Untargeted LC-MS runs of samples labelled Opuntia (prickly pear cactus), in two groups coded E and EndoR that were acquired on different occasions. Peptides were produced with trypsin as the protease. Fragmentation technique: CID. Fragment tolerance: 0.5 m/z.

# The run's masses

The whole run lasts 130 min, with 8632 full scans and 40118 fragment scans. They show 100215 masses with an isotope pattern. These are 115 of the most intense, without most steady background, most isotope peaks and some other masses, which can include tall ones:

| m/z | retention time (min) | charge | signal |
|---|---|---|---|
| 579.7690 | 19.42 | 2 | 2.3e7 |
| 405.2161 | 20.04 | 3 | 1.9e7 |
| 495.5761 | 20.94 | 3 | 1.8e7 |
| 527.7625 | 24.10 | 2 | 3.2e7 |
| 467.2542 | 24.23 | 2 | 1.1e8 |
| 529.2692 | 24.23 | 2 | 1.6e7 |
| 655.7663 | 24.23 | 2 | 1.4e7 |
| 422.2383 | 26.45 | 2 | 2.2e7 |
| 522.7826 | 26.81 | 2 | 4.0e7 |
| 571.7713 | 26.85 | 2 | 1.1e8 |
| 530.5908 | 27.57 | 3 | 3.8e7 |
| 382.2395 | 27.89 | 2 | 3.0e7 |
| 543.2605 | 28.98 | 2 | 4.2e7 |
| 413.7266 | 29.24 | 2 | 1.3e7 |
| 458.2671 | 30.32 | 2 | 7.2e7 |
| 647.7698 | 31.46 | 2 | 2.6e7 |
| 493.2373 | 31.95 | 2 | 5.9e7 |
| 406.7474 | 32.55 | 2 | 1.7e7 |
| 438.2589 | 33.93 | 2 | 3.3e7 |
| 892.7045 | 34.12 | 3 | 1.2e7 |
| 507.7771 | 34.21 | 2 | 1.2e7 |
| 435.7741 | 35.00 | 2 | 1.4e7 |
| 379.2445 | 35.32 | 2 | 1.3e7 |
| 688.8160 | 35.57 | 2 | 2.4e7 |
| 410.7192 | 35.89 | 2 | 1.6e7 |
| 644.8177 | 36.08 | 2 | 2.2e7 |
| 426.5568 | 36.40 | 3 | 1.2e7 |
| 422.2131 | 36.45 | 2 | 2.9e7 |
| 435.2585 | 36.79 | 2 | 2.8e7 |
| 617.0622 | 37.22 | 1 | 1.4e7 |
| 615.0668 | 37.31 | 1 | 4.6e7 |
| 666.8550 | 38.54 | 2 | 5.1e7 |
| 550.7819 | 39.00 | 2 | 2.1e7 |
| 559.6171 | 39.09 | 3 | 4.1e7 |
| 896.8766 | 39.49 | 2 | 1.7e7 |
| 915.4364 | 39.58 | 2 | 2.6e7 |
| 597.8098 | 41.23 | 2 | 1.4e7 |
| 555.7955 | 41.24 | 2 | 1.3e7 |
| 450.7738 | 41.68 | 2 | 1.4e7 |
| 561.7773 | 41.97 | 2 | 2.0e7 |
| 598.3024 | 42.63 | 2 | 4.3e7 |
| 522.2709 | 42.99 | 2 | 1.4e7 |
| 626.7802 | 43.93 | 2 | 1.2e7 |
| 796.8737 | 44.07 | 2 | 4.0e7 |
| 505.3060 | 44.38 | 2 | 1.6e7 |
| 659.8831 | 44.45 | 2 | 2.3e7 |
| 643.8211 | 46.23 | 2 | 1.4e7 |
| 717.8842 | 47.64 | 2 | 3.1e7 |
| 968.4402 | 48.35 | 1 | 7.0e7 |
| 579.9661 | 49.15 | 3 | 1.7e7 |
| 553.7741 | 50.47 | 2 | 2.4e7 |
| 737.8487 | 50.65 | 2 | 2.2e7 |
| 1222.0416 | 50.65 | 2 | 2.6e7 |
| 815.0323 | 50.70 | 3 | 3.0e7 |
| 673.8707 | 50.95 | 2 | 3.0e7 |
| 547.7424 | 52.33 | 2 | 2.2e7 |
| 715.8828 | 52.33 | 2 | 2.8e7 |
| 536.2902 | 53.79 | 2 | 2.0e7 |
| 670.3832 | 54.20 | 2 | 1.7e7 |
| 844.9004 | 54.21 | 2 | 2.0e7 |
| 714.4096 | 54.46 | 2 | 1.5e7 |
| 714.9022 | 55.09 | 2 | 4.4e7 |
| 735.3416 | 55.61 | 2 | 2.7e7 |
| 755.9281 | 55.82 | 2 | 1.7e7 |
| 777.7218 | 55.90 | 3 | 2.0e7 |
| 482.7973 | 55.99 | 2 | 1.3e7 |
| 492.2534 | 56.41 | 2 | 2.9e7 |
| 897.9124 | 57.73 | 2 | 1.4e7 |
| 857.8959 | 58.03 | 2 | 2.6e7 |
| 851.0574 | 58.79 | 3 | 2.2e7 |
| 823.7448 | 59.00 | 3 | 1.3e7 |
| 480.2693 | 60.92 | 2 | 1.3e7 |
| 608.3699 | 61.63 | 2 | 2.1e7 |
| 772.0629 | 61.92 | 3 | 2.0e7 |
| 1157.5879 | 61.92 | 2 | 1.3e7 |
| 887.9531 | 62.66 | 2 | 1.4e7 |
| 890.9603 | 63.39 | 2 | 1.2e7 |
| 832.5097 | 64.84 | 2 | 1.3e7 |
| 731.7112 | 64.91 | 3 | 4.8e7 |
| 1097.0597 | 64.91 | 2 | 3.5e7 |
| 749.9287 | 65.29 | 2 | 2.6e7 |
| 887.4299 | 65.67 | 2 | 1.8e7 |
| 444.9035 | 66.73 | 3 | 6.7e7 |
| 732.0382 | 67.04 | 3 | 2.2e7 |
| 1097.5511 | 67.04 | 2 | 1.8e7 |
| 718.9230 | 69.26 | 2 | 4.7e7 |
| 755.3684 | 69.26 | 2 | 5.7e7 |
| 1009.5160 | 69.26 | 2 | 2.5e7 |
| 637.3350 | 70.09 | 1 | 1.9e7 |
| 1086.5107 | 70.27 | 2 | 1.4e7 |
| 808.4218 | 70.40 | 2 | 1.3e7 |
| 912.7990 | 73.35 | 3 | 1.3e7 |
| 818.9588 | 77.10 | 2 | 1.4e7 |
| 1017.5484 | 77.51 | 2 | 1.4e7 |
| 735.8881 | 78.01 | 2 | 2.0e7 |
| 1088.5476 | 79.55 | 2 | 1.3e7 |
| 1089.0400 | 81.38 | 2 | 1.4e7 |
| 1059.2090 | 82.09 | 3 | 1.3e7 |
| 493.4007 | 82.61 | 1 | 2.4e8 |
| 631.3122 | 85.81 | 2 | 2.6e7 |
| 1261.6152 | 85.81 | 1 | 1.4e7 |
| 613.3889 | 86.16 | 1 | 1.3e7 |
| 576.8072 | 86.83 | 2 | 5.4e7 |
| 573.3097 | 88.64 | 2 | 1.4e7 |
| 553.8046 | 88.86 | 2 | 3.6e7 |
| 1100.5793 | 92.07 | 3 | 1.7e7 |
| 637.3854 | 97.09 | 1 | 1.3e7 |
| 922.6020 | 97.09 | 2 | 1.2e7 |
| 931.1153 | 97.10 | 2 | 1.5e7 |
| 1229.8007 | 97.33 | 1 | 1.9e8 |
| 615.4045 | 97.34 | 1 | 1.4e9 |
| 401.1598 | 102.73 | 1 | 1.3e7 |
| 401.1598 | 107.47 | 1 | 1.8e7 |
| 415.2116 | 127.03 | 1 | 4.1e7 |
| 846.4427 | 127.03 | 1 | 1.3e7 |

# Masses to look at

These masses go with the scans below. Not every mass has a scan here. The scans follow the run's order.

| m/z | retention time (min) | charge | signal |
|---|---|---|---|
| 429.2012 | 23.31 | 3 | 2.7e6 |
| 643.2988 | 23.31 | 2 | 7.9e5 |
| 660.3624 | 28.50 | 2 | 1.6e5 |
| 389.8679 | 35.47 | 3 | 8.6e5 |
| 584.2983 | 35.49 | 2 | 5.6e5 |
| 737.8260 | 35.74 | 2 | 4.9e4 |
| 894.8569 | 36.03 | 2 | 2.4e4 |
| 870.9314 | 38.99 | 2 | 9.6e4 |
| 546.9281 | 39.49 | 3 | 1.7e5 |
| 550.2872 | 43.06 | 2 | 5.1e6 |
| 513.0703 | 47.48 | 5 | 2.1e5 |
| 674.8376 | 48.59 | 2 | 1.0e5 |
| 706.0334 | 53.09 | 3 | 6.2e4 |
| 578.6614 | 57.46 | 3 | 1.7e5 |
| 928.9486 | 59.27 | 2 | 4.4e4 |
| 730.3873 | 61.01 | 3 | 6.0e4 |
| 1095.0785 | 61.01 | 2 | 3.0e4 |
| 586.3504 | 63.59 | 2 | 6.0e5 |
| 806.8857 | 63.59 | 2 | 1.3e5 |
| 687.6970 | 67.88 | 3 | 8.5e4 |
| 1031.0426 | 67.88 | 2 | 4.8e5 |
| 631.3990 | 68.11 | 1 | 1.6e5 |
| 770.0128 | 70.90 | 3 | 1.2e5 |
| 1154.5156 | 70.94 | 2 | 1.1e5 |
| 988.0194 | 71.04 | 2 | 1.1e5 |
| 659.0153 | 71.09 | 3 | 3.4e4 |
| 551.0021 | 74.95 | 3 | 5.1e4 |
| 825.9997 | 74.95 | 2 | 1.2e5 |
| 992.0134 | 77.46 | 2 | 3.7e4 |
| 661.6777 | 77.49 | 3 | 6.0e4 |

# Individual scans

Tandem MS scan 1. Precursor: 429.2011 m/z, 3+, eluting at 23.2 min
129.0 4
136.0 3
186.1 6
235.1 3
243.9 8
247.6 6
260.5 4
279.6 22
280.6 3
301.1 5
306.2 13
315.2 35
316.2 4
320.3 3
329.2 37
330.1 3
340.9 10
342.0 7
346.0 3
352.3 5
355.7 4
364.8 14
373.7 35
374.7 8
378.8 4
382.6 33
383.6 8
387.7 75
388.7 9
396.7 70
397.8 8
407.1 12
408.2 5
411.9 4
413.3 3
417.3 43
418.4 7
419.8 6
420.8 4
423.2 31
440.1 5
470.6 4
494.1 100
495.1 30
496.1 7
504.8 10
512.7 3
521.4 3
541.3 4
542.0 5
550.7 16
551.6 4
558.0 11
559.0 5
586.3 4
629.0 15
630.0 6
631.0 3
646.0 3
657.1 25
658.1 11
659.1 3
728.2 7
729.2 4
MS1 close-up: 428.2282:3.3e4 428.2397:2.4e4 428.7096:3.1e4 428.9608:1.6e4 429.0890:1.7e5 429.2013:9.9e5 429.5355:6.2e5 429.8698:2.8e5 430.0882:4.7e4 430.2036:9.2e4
First choice: GKC(cam)PDAYSYPK (99%)
Fragment annotation:
y2 243.9
b5^2 279.6
b6-H2O^2 306.2
b6^2 315.2
y5^2 329.2
b3 346.0
y6^2 364.8
b7-H2O^2 387.7
b7^2 396.7
y3 407.1
precursor-H2O^3 423.2
y8^2 470.6
y4 494.1
y4+i 495.1
y9^2 550.7
b5 558.0
b5+i 559.0
b6 629.0
b6+i 630.0
y5 657.1
y5+i 658.1
y6 728.2
y6+i 729.2

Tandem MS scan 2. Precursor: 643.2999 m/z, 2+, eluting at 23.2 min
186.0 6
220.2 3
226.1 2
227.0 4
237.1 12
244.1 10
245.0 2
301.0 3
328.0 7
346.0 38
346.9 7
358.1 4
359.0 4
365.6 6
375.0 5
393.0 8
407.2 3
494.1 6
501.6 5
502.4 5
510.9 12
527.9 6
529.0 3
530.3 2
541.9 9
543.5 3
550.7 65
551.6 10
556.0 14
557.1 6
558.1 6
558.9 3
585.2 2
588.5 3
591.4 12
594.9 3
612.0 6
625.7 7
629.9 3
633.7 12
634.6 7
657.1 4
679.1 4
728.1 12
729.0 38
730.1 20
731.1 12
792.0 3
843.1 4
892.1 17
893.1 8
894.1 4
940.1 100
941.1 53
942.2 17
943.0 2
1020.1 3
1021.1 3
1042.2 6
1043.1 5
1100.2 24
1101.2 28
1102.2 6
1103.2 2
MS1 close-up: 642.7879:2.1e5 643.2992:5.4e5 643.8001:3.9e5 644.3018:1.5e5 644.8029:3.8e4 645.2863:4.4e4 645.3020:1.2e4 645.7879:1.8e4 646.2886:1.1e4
The same neutral mass as scan 1, at another charge and at about the same time. Shared peaks include that scan's b3, b5, y2, y3, y4, y5, y6 and y9^2.
First choice: GKC(cam)PDAYSYPK (99%)
Fragment annotation:
b2 186.0
y2-NH3 227.0
y2 244.1
b3-H2O 328.0
b3 346.0
y3 407.2
y4 494.1
y9^2 550.7
b5 558.1
b5+i 558.9
b6-NH3 612.0
y5 657.1
y6 728.1
b7 792.0
y7 843.1
y8 940.1
y8+i 941.1
b9 1042.2
y9 1100.2

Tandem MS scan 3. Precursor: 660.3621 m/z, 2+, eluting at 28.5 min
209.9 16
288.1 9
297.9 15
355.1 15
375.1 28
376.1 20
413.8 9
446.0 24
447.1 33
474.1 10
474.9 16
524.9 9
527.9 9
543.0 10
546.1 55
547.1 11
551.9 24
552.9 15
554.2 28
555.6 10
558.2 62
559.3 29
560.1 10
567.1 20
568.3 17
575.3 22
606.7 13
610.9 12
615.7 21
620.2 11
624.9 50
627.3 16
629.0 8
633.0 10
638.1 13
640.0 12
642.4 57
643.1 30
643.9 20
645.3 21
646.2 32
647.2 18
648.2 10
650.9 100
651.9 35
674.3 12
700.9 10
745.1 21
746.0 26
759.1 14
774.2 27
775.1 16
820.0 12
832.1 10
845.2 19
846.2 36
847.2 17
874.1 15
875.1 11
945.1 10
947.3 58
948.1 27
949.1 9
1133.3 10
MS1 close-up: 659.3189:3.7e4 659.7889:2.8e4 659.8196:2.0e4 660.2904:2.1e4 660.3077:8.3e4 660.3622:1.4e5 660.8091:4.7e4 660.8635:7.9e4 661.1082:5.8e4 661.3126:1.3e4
First choice: VSSVTSNVVAGTAK (99%)
Fragment annotation:
b4-H2O 355.1
y4 376.1
a5 446.0
y5 447.1
b5 474.1
b6-H2O 543.0
y6 546.1
y6+i 547.1
y12-H2O^2 558.2
y12^2 567.1
y13^2 610.9
y7 645.3
precursor-H2O^2 650.9
y8 759.1
b8 774.2
b8+i 775.1
y9 846.2
y9+i 847.2
y10 947.3
y10+i 948.1

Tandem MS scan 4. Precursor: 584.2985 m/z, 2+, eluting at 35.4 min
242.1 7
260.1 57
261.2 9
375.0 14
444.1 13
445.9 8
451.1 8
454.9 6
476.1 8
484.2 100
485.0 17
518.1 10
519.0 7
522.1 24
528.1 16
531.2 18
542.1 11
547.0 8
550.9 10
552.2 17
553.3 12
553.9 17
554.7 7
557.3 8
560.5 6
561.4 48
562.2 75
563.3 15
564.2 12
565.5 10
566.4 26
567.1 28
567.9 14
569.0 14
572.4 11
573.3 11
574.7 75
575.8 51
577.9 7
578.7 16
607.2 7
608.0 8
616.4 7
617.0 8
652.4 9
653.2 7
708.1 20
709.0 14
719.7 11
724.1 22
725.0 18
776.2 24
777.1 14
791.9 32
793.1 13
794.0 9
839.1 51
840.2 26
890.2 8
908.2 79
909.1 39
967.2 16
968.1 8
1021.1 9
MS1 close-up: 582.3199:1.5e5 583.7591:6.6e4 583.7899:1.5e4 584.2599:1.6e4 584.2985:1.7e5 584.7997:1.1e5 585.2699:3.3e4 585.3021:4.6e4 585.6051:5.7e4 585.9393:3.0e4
First choice: SLKDYADDIK (99%)
Fragment annotation:
y2-H2O 242.1
y2 260.1
y3 375.0
b4 444.1
y8^2 484.2
b5 607.2
y6 724.1
b7-NH3 776.2
b7-NH3+i 777.1
y7 839.1
y7+i 840.2
b8-H2O 890.2
b8 908.2
b8+i 909.1
y8 967.2
y8+i 968.1
b9 1021.1

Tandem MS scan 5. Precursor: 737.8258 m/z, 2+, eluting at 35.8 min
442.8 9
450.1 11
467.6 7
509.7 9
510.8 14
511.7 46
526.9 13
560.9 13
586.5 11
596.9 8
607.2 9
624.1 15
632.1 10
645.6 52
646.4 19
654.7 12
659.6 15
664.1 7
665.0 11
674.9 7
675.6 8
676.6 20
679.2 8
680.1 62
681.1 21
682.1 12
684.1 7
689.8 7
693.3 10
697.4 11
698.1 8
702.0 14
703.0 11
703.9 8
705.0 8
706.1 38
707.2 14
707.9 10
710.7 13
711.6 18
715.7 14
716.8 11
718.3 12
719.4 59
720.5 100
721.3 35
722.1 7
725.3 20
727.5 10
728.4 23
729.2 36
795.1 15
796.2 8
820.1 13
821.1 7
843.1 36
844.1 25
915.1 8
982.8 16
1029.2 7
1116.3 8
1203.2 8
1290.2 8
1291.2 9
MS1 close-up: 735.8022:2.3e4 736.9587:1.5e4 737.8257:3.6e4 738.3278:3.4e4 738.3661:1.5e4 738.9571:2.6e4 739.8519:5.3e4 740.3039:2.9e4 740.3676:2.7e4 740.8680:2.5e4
First choice: AISSSDAYN(deam)DQFR (85%); alternatively AISSSDAYNDQ(deam)FR (10%)
These differ only in where the modification sits.
Fragment annotation for the leading candidate:
y3 450.1
b6 560.9
b7 632.1
y11^2 645.6
y5 680.1
y5+i 681.1
b8 795.1
b8+i 796.2
y6 843.1
y6+i 844.1
y8 1029.2
y9 1116.3
y10 1203.2
y11 1290.2

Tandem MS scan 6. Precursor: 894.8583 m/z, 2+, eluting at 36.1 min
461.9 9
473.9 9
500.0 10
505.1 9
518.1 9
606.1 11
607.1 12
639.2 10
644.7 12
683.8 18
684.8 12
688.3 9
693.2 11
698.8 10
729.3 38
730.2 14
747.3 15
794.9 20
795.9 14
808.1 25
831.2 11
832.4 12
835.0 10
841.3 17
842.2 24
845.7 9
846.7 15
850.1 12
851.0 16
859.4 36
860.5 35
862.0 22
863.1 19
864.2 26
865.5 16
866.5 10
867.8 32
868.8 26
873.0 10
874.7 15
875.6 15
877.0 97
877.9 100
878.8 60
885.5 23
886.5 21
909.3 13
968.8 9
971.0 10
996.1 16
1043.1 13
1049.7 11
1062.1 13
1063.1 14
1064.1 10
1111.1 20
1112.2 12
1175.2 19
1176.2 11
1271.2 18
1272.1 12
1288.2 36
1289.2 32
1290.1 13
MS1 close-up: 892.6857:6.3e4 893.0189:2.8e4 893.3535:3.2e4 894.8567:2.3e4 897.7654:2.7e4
First choice: EAMWC(cam)DSTN(deam)STTEAGK (95%)
Fragment annotation:
b4-H2O 500.0
y5 505.1
b4 518.1
y6 606.1
y7 693.2
y13^2 729.3
y8 808.1
b7-H2O 862.0
precursor-H2O^2 885.5
y9 909.3
y10 996.1
y11 1111.1
y11+i 1112.2
y12 1271.2
y12+i 1272.1

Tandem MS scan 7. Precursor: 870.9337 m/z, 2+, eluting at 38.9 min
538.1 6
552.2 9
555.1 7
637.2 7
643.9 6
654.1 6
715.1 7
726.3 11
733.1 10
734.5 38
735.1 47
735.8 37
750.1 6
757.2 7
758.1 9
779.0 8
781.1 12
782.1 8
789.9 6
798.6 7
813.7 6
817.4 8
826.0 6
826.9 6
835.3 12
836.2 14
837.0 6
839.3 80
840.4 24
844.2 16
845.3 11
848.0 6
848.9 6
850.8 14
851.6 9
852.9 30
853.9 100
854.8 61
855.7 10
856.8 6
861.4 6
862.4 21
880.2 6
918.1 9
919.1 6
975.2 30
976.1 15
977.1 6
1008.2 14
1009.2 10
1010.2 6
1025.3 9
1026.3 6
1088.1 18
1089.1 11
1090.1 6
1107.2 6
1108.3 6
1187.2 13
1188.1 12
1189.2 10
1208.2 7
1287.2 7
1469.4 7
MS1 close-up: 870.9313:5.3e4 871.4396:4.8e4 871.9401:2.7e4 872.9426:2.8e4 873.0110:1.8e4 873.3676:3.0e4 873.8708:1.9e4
First choice: SGQPYTVQTNIYANGK (98%)
Fragment annotation:
y5 552.2
b7 733.1
y13^2 735.1
b8 861.4

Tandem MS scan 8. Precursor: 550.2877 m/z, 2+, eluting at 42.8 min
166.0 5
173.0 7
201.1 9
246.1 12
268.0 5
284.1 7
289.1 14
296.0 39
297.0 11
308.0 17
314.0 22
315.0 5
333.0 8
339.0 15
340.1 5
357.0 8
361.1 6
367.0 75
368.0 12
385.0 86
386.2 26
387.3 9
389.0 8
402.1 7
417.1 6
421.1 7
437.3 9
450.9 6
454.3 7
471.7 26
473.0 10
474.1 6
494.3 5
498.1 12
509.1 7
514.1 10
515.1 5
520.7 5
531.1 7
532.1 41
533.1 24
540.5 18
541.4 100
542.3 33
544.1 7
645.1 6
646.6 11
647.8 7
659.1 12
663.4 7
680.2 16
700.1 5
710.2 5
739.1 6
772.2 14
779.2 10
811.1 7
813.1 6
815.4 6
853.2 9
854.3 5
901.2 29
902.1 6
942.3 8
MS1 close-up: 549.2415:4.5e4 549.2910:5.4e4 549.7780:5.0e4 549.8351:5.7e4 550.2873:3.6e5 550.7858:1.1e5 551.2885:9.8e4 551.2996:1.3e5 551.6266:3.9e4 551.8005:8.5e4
First choice: none found

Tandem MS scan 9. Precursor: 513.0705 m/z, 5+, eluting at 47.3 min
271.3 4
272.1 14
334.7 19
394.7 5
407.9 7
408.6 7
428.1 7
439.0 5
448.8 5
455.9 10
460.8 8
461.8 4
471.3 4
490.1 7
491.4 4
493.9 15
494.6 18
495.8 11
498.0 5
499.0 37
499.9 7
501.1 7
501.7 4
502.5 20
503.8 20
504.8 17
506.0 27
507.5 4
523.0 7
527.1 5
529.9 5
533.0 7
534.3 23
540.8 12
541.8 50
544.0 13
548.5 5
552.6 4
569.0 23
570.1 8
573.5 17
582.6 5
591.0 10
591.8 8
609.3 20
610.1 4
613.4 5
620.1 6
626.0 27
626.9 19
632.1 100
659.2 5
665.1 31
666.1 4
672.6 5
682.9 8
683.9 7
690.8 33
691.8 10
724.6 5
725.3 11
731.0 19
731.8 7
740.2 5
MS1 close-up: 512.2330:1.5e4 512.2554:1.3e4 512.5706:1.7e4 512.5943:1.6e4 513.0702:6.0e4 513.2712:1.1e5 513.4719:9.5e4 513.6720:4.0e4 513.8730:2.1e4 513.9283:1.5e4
First choice: DRPSLVGEHLIYVSTHQNSGVPR (99%)
Fragment annotation:
y2 or b2 272.1
b6^2 334.7
y10^2 541.8
b11^2 609.3
y17^3 632.1
y18^3 665.1
b12^2 690.8
b7 725.3

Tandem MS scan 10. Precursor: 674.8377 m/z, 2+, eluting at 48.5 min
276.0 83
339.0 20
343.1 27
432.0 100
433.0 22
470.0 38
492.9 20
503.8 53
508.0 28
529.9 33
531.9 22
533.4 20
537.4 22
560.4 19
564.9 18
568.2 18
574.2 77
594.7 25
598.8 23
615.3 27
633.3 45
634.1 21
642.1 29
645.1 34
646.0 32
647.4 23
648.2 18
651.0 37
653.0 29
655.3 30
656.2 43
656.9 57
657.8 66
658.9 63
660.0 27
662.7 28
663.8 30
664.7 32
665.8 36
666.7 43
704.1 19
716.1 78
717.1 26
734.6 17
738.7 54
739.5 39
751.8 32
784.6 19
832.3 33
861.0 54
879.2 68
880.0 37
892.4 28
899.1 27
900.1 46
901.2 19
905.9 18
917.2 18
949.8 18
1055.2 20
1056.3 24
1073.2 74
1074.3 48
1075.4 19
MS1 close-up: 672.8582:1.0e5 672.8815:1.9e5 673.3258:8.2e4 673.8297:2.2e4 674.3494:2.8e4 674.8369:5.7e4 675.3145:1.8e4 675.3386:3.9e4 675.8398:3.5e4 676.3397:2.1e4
First choice: ELNLYANVRPC(cam) (95%)
Fragment annotation:
y2 276.0
b3-H2O 339.0
y3 432.0
y3+i 433.0
b4 470.0
b5 633.3
b5+i 634.1
y5 645.1
precursor-H2O^2 665.8
b6 704.1
y6 716.1
y6+i 717.1
y7 879.2
y7+i 880.0
b8 917.2
b9-H2O 1055.2
b9-NH3 1056.3
b9 1073.2
b9+i 1074.3

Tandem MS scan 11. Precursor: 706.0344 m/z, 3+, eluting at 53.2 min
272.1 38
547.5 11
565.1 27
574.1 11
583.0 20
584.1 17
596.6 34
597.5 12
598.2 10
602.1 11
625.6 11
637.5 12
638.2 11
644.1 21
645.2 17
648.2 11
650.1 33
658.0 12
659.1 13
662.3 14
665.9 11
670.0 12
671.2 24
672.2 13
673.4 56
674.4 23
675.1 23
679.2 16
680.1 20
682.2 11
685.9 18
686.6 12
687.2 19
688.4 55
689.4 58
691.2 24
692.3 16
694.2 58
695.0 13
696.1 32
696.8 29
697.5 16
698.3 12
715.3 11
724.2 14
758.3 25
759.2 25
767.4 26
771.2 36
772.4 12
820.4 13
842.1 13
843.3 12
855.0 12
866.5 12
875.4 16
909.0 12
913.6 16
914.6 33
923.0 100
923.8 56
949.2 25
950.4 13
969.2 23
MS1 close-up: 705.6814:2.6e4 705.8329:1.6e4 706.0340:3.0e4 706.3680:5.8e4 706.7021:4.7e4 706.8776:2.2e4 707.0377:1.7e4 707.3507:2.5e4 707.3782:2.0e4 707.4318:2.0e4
First choice: ISGRPLYLDMQATSPVDPR (50%)
Fragment annotation:
y2 272.1
b10^2 574.1
b12^2 673.4
b13^2 724.2
b14^2 767.4
y7 771.2
b17^2 923.0

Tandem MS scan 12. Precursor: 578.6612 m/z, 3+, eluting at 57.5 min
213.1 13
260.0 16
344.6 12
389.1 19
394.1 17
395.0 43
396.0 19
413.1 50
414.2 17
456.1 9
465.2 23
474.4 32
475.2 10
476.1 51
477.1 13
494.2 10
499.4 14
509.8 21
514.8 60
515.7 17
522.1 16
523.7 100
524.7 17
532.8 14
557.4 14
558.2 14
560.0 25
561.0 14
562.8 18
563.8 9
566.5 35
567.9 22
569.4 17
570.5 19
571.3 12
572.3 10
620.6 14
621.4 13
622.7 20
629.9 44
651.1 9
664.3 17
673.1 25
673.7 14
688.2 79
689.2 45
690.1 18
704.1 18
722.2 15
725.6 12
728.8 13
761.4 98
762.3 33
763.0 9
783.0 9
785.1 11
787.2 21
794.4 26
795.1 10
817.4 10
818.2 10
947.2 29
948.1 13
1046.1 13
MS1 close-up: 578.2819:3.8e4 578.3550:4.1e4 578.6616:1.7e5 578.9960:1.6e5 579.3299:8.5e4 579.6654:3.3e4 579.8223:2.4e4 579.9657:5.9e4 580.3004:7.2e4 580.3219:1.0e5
First choice: VLDKEGTGFVLVSELK (99%)
Fragment annotation:
b2 213.1
y2 260.0
y6^2 344.6
y3 389.1
y7^2 394.1
b4 456.1
b9-H2O^2 465.2
b9^2 474.4
y4 476.1
y4+i 477.1
b10-H2O^2 514.8
b10^2 523.7
b12^2 629.9
b13-H2O^2 664.3
y6 688.2
y6+i 689.2
b14-H2O^2 728.8
y14^2 761.4
y7 787.2
b15^2 794.4
y15^2 818.2

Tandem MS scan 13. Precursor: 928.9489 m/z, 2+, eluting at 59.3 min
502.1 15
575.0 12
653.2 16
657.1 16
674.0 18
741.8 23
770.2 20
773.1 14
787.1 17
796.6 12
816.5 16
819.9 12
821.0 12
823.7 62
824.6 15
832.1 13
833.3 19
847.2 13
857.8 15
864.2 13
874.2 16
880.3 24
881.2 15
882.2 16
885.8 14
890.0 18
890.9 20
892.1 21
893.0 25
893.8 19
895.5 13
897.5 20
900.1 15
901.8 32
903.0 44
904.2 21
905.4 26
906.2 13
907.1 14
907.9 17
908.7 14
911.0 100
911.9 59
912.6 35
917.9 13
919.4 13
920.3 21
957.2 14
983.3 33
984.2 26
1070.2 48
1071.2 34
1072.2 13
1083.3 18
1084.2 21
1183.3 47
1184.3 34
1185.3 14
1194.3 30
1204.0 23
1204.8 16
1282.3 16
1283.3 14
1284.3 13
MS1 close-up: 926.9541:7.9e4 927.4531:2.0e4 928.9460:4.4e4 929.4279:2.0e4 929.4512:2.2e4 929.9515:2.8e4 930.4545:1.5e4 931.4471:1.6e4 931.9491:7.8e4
First choice: SNQNMVLSCSYDGVIVK (35%)
Fragment annotation:
b5 575.0
b6-NH3 657.1
b6 674.0
b7-NH3 770.2
b7 787.1
b8 874.2
y8 880.3
y8+i 881.2
y9 983.3
y9+i 984.2
y10 1070.2
y10+i 1071.2
y11 1183.3
y11+i 1184.3
y12 1282.3
y12+i 1283.3

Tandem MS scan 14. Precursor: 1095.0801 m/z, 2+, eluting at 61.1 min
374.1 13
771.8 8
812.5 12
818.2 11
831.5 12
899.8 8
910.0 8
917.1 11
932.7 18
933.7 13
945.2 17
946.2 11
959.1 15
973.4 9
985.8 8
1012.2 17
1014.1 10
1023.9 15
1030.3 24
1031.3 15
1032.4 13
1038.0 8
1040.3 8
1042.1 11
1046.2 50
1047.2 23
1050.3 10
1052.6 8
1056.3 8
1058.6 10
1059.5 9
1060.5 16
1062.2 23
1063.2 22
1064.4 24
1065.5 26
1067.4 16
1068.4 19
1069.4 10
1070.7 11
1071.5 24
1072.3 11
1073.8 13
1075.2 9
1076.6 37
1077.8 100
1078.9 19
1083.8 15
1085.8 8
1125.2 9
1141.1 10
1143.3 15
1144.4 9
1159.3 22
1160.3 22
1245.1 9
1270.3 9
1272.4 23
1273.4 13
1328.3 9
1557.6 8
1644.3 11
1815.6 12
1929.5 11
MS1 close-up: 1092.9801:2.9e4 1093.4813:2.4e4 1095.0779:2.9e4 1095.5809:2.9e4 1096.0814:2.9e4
First choice: MIQTASGEVIITNDGATILNK (90%)
Fragment annotation:
y3 374.1
b8 818.2
y18-H2O^2 899.8
b9 917.1
y9 945.2
y9+i 946.2
b10-H2O 1012.2
b10 1030.3
b10+i 1031.3
y10 1046.2
y10+i 1047.2
precursor-H2O^2 1085.8
b11-H2O 1125.2
b11 1143.3
b11+i 1144.4
y11 1159.3
y12 1272.4
y12+i 1273.4
y15 1557.6
b18 1815.6

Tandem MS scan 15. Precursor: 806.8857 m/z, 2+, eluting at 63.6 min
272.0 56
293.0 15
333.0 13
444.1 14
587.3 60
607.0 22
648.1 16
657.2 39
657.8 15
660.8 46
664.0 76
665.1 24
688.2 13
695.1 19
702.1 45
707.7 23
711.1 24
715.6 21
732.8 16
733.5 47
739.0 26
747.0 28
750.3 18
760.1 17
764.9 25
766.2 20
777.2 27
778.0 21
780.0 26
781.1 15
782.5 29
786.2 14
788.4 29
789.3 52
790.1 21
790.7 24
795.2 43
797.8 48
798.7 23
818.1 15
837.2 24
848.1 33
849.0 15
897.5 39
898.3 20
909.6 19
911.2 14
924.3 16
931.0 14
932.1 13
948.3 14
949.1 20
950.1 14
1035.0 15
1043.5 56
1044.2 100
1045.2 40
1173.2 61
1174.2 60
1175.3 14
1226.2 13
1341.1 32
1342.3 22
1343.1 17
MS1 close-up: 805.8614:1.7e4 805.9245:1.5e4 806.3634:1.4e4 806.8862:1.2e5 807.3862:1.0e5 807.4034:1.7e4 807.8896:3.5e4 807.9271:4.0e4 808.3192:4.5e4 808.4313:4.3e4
First choice: EYFPEVALGYGDPR (99%)
Fragment annotation:
y2 272.0
b2 293.0
y4 444.1
y11^2 587.3
y5 607.0
b5-H2O 648.1
y12^2 660.8
y6 664.0
y6+i 665.1
b6-H2O 747.0
y7-NH3 760.1
b6 764.9
y7 777.2
precursor-H2O^2 797.8
b7-H2O 818.1
y8 848.1
y8+i 849.0
b8-H2O 931.0
b8 949.1
b8+i 950.1
y11 1173.2
b11 1226.2
b12 1341.1
b12+i 1342.3

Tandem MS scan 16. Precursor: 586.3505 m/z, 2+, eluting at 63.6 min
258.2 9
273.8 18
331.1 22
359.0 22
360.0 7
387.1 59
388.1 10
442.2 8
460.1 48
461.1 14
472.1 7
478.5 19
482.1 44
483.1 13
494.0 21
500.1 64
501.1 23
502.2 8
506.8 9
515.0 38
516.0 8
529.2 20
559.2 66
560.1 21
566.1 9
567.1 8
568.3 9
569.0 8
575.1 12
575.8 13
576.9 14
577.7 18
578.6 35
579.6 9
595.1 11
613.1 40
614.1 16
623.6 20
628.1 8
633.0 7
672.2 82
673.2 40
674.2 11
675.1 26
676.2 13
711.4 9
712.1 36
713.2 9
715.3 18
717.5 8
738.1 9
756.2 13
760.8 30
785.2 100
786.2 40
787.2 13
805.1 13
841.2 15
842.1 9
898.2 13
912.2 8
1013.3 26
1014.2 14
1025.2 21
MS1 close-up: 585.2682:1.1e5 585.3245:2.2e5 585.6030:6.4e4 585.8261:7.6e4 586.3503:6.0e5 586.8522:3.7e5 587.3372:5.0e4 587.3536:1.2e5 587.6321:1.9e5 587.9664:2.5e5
First choice: SADIILVEALK (99%)
Fragment annotation:
b3 273.8
y3 331.1
a4 359.0
b4 387.1
b4+i 388.1
y4-H2O 442.2
y4 460.1
y4+i 461.1
a5 472.1
b5-H2O 482.1
b5-H2O+i 483.1
b5 500.1
b5+i 501.1
y5 559.2
y5+i 560.1
b6-H2O 595.1
b6 613.1
b6+i 614.1
y6 672.2
y6+i 673.2
b7 712.1
b7+i 713.2
y7 785.2
y7+i 786.2
b8 841.2
b8+i 842.1
y8 898.2
b9 912.2
y9 1013.3
y9+i 1014.2

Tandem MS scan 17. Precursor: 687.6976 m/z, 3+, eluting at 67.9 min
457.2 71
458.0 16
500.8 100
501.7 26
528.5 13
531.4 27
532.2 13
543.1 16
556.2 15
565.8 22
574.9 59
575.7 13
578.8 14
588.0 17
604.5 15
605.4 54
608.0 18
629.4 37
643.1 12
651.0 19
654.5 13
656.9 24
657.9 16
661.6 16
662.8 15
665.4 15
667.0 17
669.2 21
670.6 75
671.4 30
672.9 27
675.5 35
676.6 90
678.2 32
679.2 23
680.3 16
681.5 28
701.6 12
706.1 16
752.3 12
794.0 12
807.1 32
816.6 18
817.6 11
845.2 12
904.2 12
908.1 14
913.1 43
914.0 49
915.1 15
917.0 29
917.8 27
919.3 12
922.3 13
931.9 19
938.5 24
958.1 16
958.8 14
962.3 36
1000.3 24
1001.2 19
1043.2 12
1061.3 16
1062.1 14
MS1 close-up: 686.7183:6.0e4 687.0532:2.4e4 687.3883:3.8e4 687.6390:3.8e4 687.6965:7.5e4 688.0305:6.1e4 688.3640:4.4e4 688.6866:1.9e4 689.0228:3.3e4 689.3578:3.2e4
First choice: VVTIDGYVDVSPNEEALLK (90%)
Fragment annotation:
y8^2 457.2
y9^2 500.8
b10^2 531.4
b11^2 574.9
y11^2 608.0
y8 913.1
y17^2 931.9
b18^2 958.1
b9 962.3
y9 1000.3
y9+i 1001.2
b10 1061.3

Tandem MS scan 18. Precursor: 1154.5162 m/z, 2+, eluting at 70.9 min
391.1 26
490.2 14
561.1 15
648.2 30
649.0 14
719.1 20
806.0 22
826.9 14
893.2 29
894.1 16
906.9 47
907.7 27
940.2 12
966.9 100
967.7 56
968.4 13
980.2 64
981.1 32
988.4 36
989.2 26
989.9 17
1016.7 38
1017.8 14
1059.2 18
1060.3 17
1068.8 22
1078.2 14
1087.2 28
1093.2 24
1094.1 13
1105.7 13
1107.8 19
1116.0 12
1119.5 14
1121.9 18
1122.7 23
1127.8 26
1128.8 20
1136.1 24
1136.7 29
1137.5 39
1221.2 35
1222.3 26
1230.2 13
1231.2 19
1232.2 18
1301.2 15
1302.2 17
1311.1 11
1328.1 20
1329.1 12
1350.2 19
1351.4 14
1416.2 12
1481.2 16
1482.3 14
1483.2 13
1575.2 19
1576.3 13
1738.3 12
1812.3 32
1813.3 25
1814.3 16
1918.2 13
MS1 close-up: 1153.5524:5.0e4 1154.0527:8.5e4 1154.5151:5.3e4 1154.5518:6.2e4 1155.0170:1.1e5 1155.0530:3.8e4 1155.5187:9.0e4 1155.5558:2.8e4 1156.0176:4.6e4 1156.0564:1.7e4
First choice: ATC(cam)YPSFMEQLSSSASAVESR (99%)
Fragment annotation:
y3 391.1
y4 490.2
y5 561.1
y6 648.2
y6+i 649.0
y7 719.1
y8 806.0
b7 826.9
y9 893.2
y9+i 894.1
y17^2 906.9
b8-H2O 940.2
y10 980.2
y10+i 981.1
y18^2 988.4
a9 1059.2
b9 1087.2
y11 1093.2
y11+i 1094.1
y12 1221.2
y12+i 1222.3
y13 1350.2
y13+i 1351.4
y14 1481.2
y14+i 1482.3

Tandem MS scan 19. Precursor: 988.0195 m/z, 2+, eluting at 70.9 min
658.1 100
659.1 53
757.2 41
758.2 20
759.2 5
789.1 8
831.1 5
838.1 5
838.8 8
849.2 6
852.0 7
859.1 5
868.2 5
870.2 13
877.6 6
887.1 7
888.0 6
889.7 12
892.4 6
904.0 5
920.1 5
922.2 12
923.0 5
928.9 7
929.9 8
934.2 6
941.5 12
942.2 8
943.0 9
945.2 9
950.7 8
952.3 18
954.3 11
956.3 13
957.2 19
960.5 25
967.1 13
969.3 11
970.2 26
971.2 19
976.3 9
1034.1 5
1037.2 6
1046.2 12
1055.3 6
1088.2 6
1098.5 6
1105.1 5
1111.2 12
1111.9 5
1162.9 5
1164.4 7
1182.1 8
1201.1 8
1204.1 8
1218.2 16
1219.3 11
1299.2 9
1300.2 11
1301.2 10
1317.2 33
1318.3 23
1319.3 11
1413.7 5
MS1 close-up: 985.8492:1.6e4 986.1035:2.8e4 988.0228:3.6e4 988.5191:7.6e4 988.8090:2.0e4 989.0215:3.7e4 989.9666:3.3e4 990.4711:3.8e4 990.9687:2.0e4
First choice: IWVYNGDADAIVPLTATR (90%)
Fragment annotation:
y6 658.1
y6+i 659.1
y7 757.2
y7+i 758.2
b7-NH3 831.1
y8 870.2
y9 941.5
b9 1034.1
b10-NH3 1088.2
b10 1105.1
b11 1218.2
b11+i 1219.3
b12 1317.2
b12+i 1318.3
y14 1413.7

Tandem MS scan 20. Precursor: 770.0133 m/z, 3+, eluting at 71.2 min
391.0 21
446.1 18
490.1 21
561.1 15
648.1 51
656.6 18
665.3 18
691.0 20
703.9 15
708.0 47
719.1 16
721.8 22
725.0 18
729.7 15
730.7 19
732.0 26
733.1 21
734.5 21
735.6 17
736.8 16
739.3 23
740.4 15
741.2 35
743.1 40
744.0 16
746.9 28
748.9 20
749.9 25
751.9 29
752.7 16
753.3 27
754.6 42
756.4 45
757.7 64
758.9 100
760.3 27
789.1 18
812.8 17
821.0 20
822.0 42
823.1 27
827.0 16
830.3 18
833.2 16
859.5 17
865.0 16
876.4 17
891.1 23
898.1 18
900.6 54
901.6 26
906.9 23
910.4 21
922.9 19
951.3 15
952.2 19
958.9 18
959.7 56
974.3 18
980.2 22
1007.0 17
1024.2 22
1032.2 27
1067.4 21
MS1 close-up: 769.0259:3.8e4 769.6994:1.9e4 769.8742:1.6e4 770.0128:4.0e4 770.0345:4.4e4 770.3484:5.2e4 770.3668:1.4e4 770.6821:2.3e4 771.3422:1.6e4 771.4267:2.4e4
The same neutral mass as scan 18, in a different charge state and at about the same time. Recurring here: scan 18's y3, y4, y6 and y17^2.
First choice: ATC(cam)YPSFMEQLSSSASAVESR (90%)
Fragment annotation:
y3 391.0
y4 490.1
y6 648.1
b12^2 708.0
y14^2 741.2
b13-H2O^2 743.1
b13^2 751.9
b15-H2O^2 822.0
y17^2 906.9
b18^2 959.7
b19^2 1024.2
b20^2 1067.4

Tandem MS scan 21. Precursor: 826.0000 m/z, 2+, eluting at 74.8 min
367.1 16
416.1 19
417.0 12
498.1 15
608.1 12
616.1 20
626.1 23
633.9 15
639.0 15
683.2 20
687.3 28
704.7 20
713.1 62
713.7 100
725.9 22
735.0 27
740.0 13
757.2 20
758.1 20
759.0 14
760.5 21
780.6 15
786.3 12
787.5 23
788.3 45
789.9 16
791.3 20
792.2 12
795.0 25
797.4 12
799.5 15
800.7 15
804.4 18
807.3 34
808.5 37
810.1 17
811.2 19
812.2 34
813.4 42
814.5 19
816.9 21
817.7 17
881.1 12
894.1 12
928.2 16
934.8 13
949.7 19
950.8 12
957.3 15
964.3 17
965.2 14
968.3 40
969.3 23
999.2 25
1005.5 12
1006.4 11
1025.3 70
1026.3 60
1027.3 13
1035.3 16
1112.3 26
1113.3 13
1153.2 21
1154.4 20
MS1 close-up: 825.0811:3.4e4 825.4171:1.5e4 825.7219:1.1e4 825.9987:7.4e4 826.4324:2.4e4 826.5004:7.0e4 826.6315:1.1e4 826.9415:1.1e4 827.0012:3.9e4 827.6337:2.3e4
First choice: SLLALQGPLAATVLQR (99%)
Fragment annotation:
b4-H2O 367.1
y3 416.1
b5 498.1
b6-H2O 608.1
y5 616.1
b6 626.1
b7 683.2
y6 687.3
y14^2 725.9
precursor-H2O^2 816.9
b10 964.3
y9 968.3
y9+i 969.3
y10 1025.3
b11 1035.3
y11 1153.2
y11+i 1154.4

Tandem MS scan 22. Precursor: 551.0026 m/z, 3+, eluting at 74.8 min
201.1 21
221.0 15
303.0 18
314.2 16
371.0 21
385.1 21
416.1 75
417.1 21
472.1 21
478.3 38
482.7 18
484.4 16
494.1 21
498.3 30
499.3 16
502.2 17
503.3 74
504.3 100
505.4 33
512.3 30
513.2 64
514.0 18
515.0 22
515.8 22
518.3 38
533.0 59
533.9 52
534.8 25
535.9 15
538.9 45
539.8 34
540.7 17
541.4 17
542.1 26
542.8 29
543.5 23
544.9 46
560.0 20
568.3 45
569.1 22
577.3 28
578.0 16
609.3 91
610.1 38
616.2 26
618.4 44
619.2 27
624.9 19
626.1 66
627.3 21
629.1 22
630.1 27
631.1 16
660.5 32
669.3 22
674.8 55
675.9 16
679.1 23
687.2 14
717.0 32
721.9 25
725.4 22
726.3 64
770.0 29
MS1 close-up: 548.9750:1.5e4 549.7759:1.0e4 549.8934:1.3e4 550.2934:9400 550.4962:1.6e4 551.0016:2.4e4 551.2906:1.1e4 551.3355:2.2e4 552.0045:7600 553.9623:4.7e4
Same neutral mass as scan 21, at another charge and at about the same time. The peaks in common include that scan's b5, y3, y5, y6 and y14^2.
First choice: SLLALQGPLAATVLQR (99%)
Fragment annotation:
b2 201.1
y2 303.0
b3 314.2
b4 385.1
y3 416.1
y3+i 417.1
b10^2 482.7
b5 498.3
y10^2 513.2
b11^2 518.3
precursor-H2O^3 544.9
y11^2 577.3
b13-H2O^2 or b6-NH3 609.3
y5 616.2
b13^2 618.4
y13^2 or y6-H2O 669.3
b14^2 674.8
y6 687.2
y14^2 726.3

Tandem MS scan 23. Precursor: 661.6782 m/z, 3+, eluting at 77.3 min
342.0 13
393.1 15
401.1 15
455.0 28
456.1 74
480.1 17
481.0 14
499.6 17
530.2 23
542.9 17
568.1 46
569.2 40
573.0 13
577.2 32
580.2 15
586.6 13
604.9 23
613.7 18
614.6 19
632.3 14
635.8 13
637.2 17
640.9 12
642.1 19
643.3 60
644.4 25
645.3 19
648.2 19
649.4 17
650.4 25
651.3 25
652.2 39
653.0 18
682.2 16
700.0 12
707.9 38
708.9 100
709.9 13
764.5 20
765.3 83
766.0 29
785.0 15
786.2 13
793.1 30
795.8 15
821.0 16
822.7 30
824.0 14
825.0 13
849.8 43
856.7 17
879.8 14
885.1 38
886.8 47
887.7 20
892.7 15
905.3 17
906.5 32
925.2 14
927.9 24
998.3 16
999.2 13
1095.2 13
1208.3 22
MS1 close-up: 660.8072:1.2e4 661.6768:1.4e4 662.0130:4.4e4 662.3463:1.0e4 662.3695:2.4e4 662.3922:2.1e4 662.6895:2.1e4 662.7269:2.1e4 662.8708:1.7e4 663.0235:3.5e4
First choice: GAAAAIIVYDITSQESFAR (99%)
Fragment annotation:
b5 342.0
y3 393.1
y4 480.1
b11^2 530.2
b7 or y10-H2O^2 568.1
y10^2 577.2
y13^2 765.3
b16^2 795.8
y16^2 892.7
b18^2 905.3
y17^2 927.9

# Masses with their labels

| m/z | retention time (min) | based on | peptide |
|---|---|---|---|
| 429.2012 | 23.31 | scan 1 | GKC(cam)PDAYSYPK |
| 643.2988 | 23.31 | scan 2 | GKC(cam)PDAYSYPK |
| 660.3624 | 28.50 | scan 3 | VSSVTSNVVAGTAK |
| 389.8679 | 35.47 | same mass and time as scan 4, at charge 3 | SLKDYADDIK |
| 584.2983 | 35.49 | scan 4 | SLKDYADDIK |
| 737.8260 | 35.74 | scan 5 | AISSSDAYN(deam)DQFR (site uncertain) |
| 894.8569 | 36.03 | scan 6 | EAMWC(cam)DSTN(deam)STTEAGK |
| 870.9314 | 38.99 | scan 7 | SGQPYTVQTNIYANGK |
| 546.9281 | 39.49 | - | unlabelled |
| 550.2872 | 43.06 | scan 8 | unlabelled |
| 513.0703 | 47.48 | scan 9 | DRPSLVGEHLIYVSTHQNSGVPR |
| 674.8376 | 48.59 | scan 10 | ELNLYANVRPC(cam) |
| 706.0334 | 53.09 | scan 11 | ISGRPLYLDMQATSPVDPR (only a guess) |
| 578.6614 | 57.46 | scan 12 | VLDKEGTGFVLVSELK |
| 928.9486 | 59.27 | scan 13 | SNQNMVLSCSYDGVIVK (only a guess) |
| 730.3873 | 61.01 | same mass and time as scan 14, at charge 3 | MIQTASGEVIITNDGATILNK |
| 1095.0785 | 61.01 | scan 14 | MIQTASGEVIITNDGATILNK |
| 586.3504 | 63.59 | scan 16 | SADIILVEALK |
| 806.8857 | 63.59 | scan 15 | EYFPEVALGYGDPR |
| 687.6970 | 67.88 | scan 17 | VVTIDGYVDVSPNEEALLK |
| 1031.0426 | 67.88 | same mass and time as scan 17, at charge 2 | VVTIDGYVDVSPNEEALLK |
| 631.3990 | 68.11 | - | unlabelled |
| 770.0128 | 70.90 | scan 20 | ATC(cam)YPSFMEQLSSSASAVESR |
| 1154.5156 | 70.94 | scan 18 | ATC(cam)YPSFMEQLSSSASAVESR |
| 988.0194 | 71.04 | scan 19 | IWVYNGDADAIVPLTATR |
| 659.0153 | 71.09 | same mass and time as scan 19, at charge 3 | IWVYNGDADAIVPLTATR |
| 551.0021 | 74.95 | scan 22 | SLLALQGPLAATVLQR |
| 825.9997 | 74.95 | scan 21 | SLLALQGPLAATVLQR |
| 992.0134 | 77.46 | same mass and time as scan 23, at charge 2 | GAAAAIIVYDITSQESFAR |
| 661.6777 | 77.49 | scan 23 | GAAAAIIVYDITSQESFAR |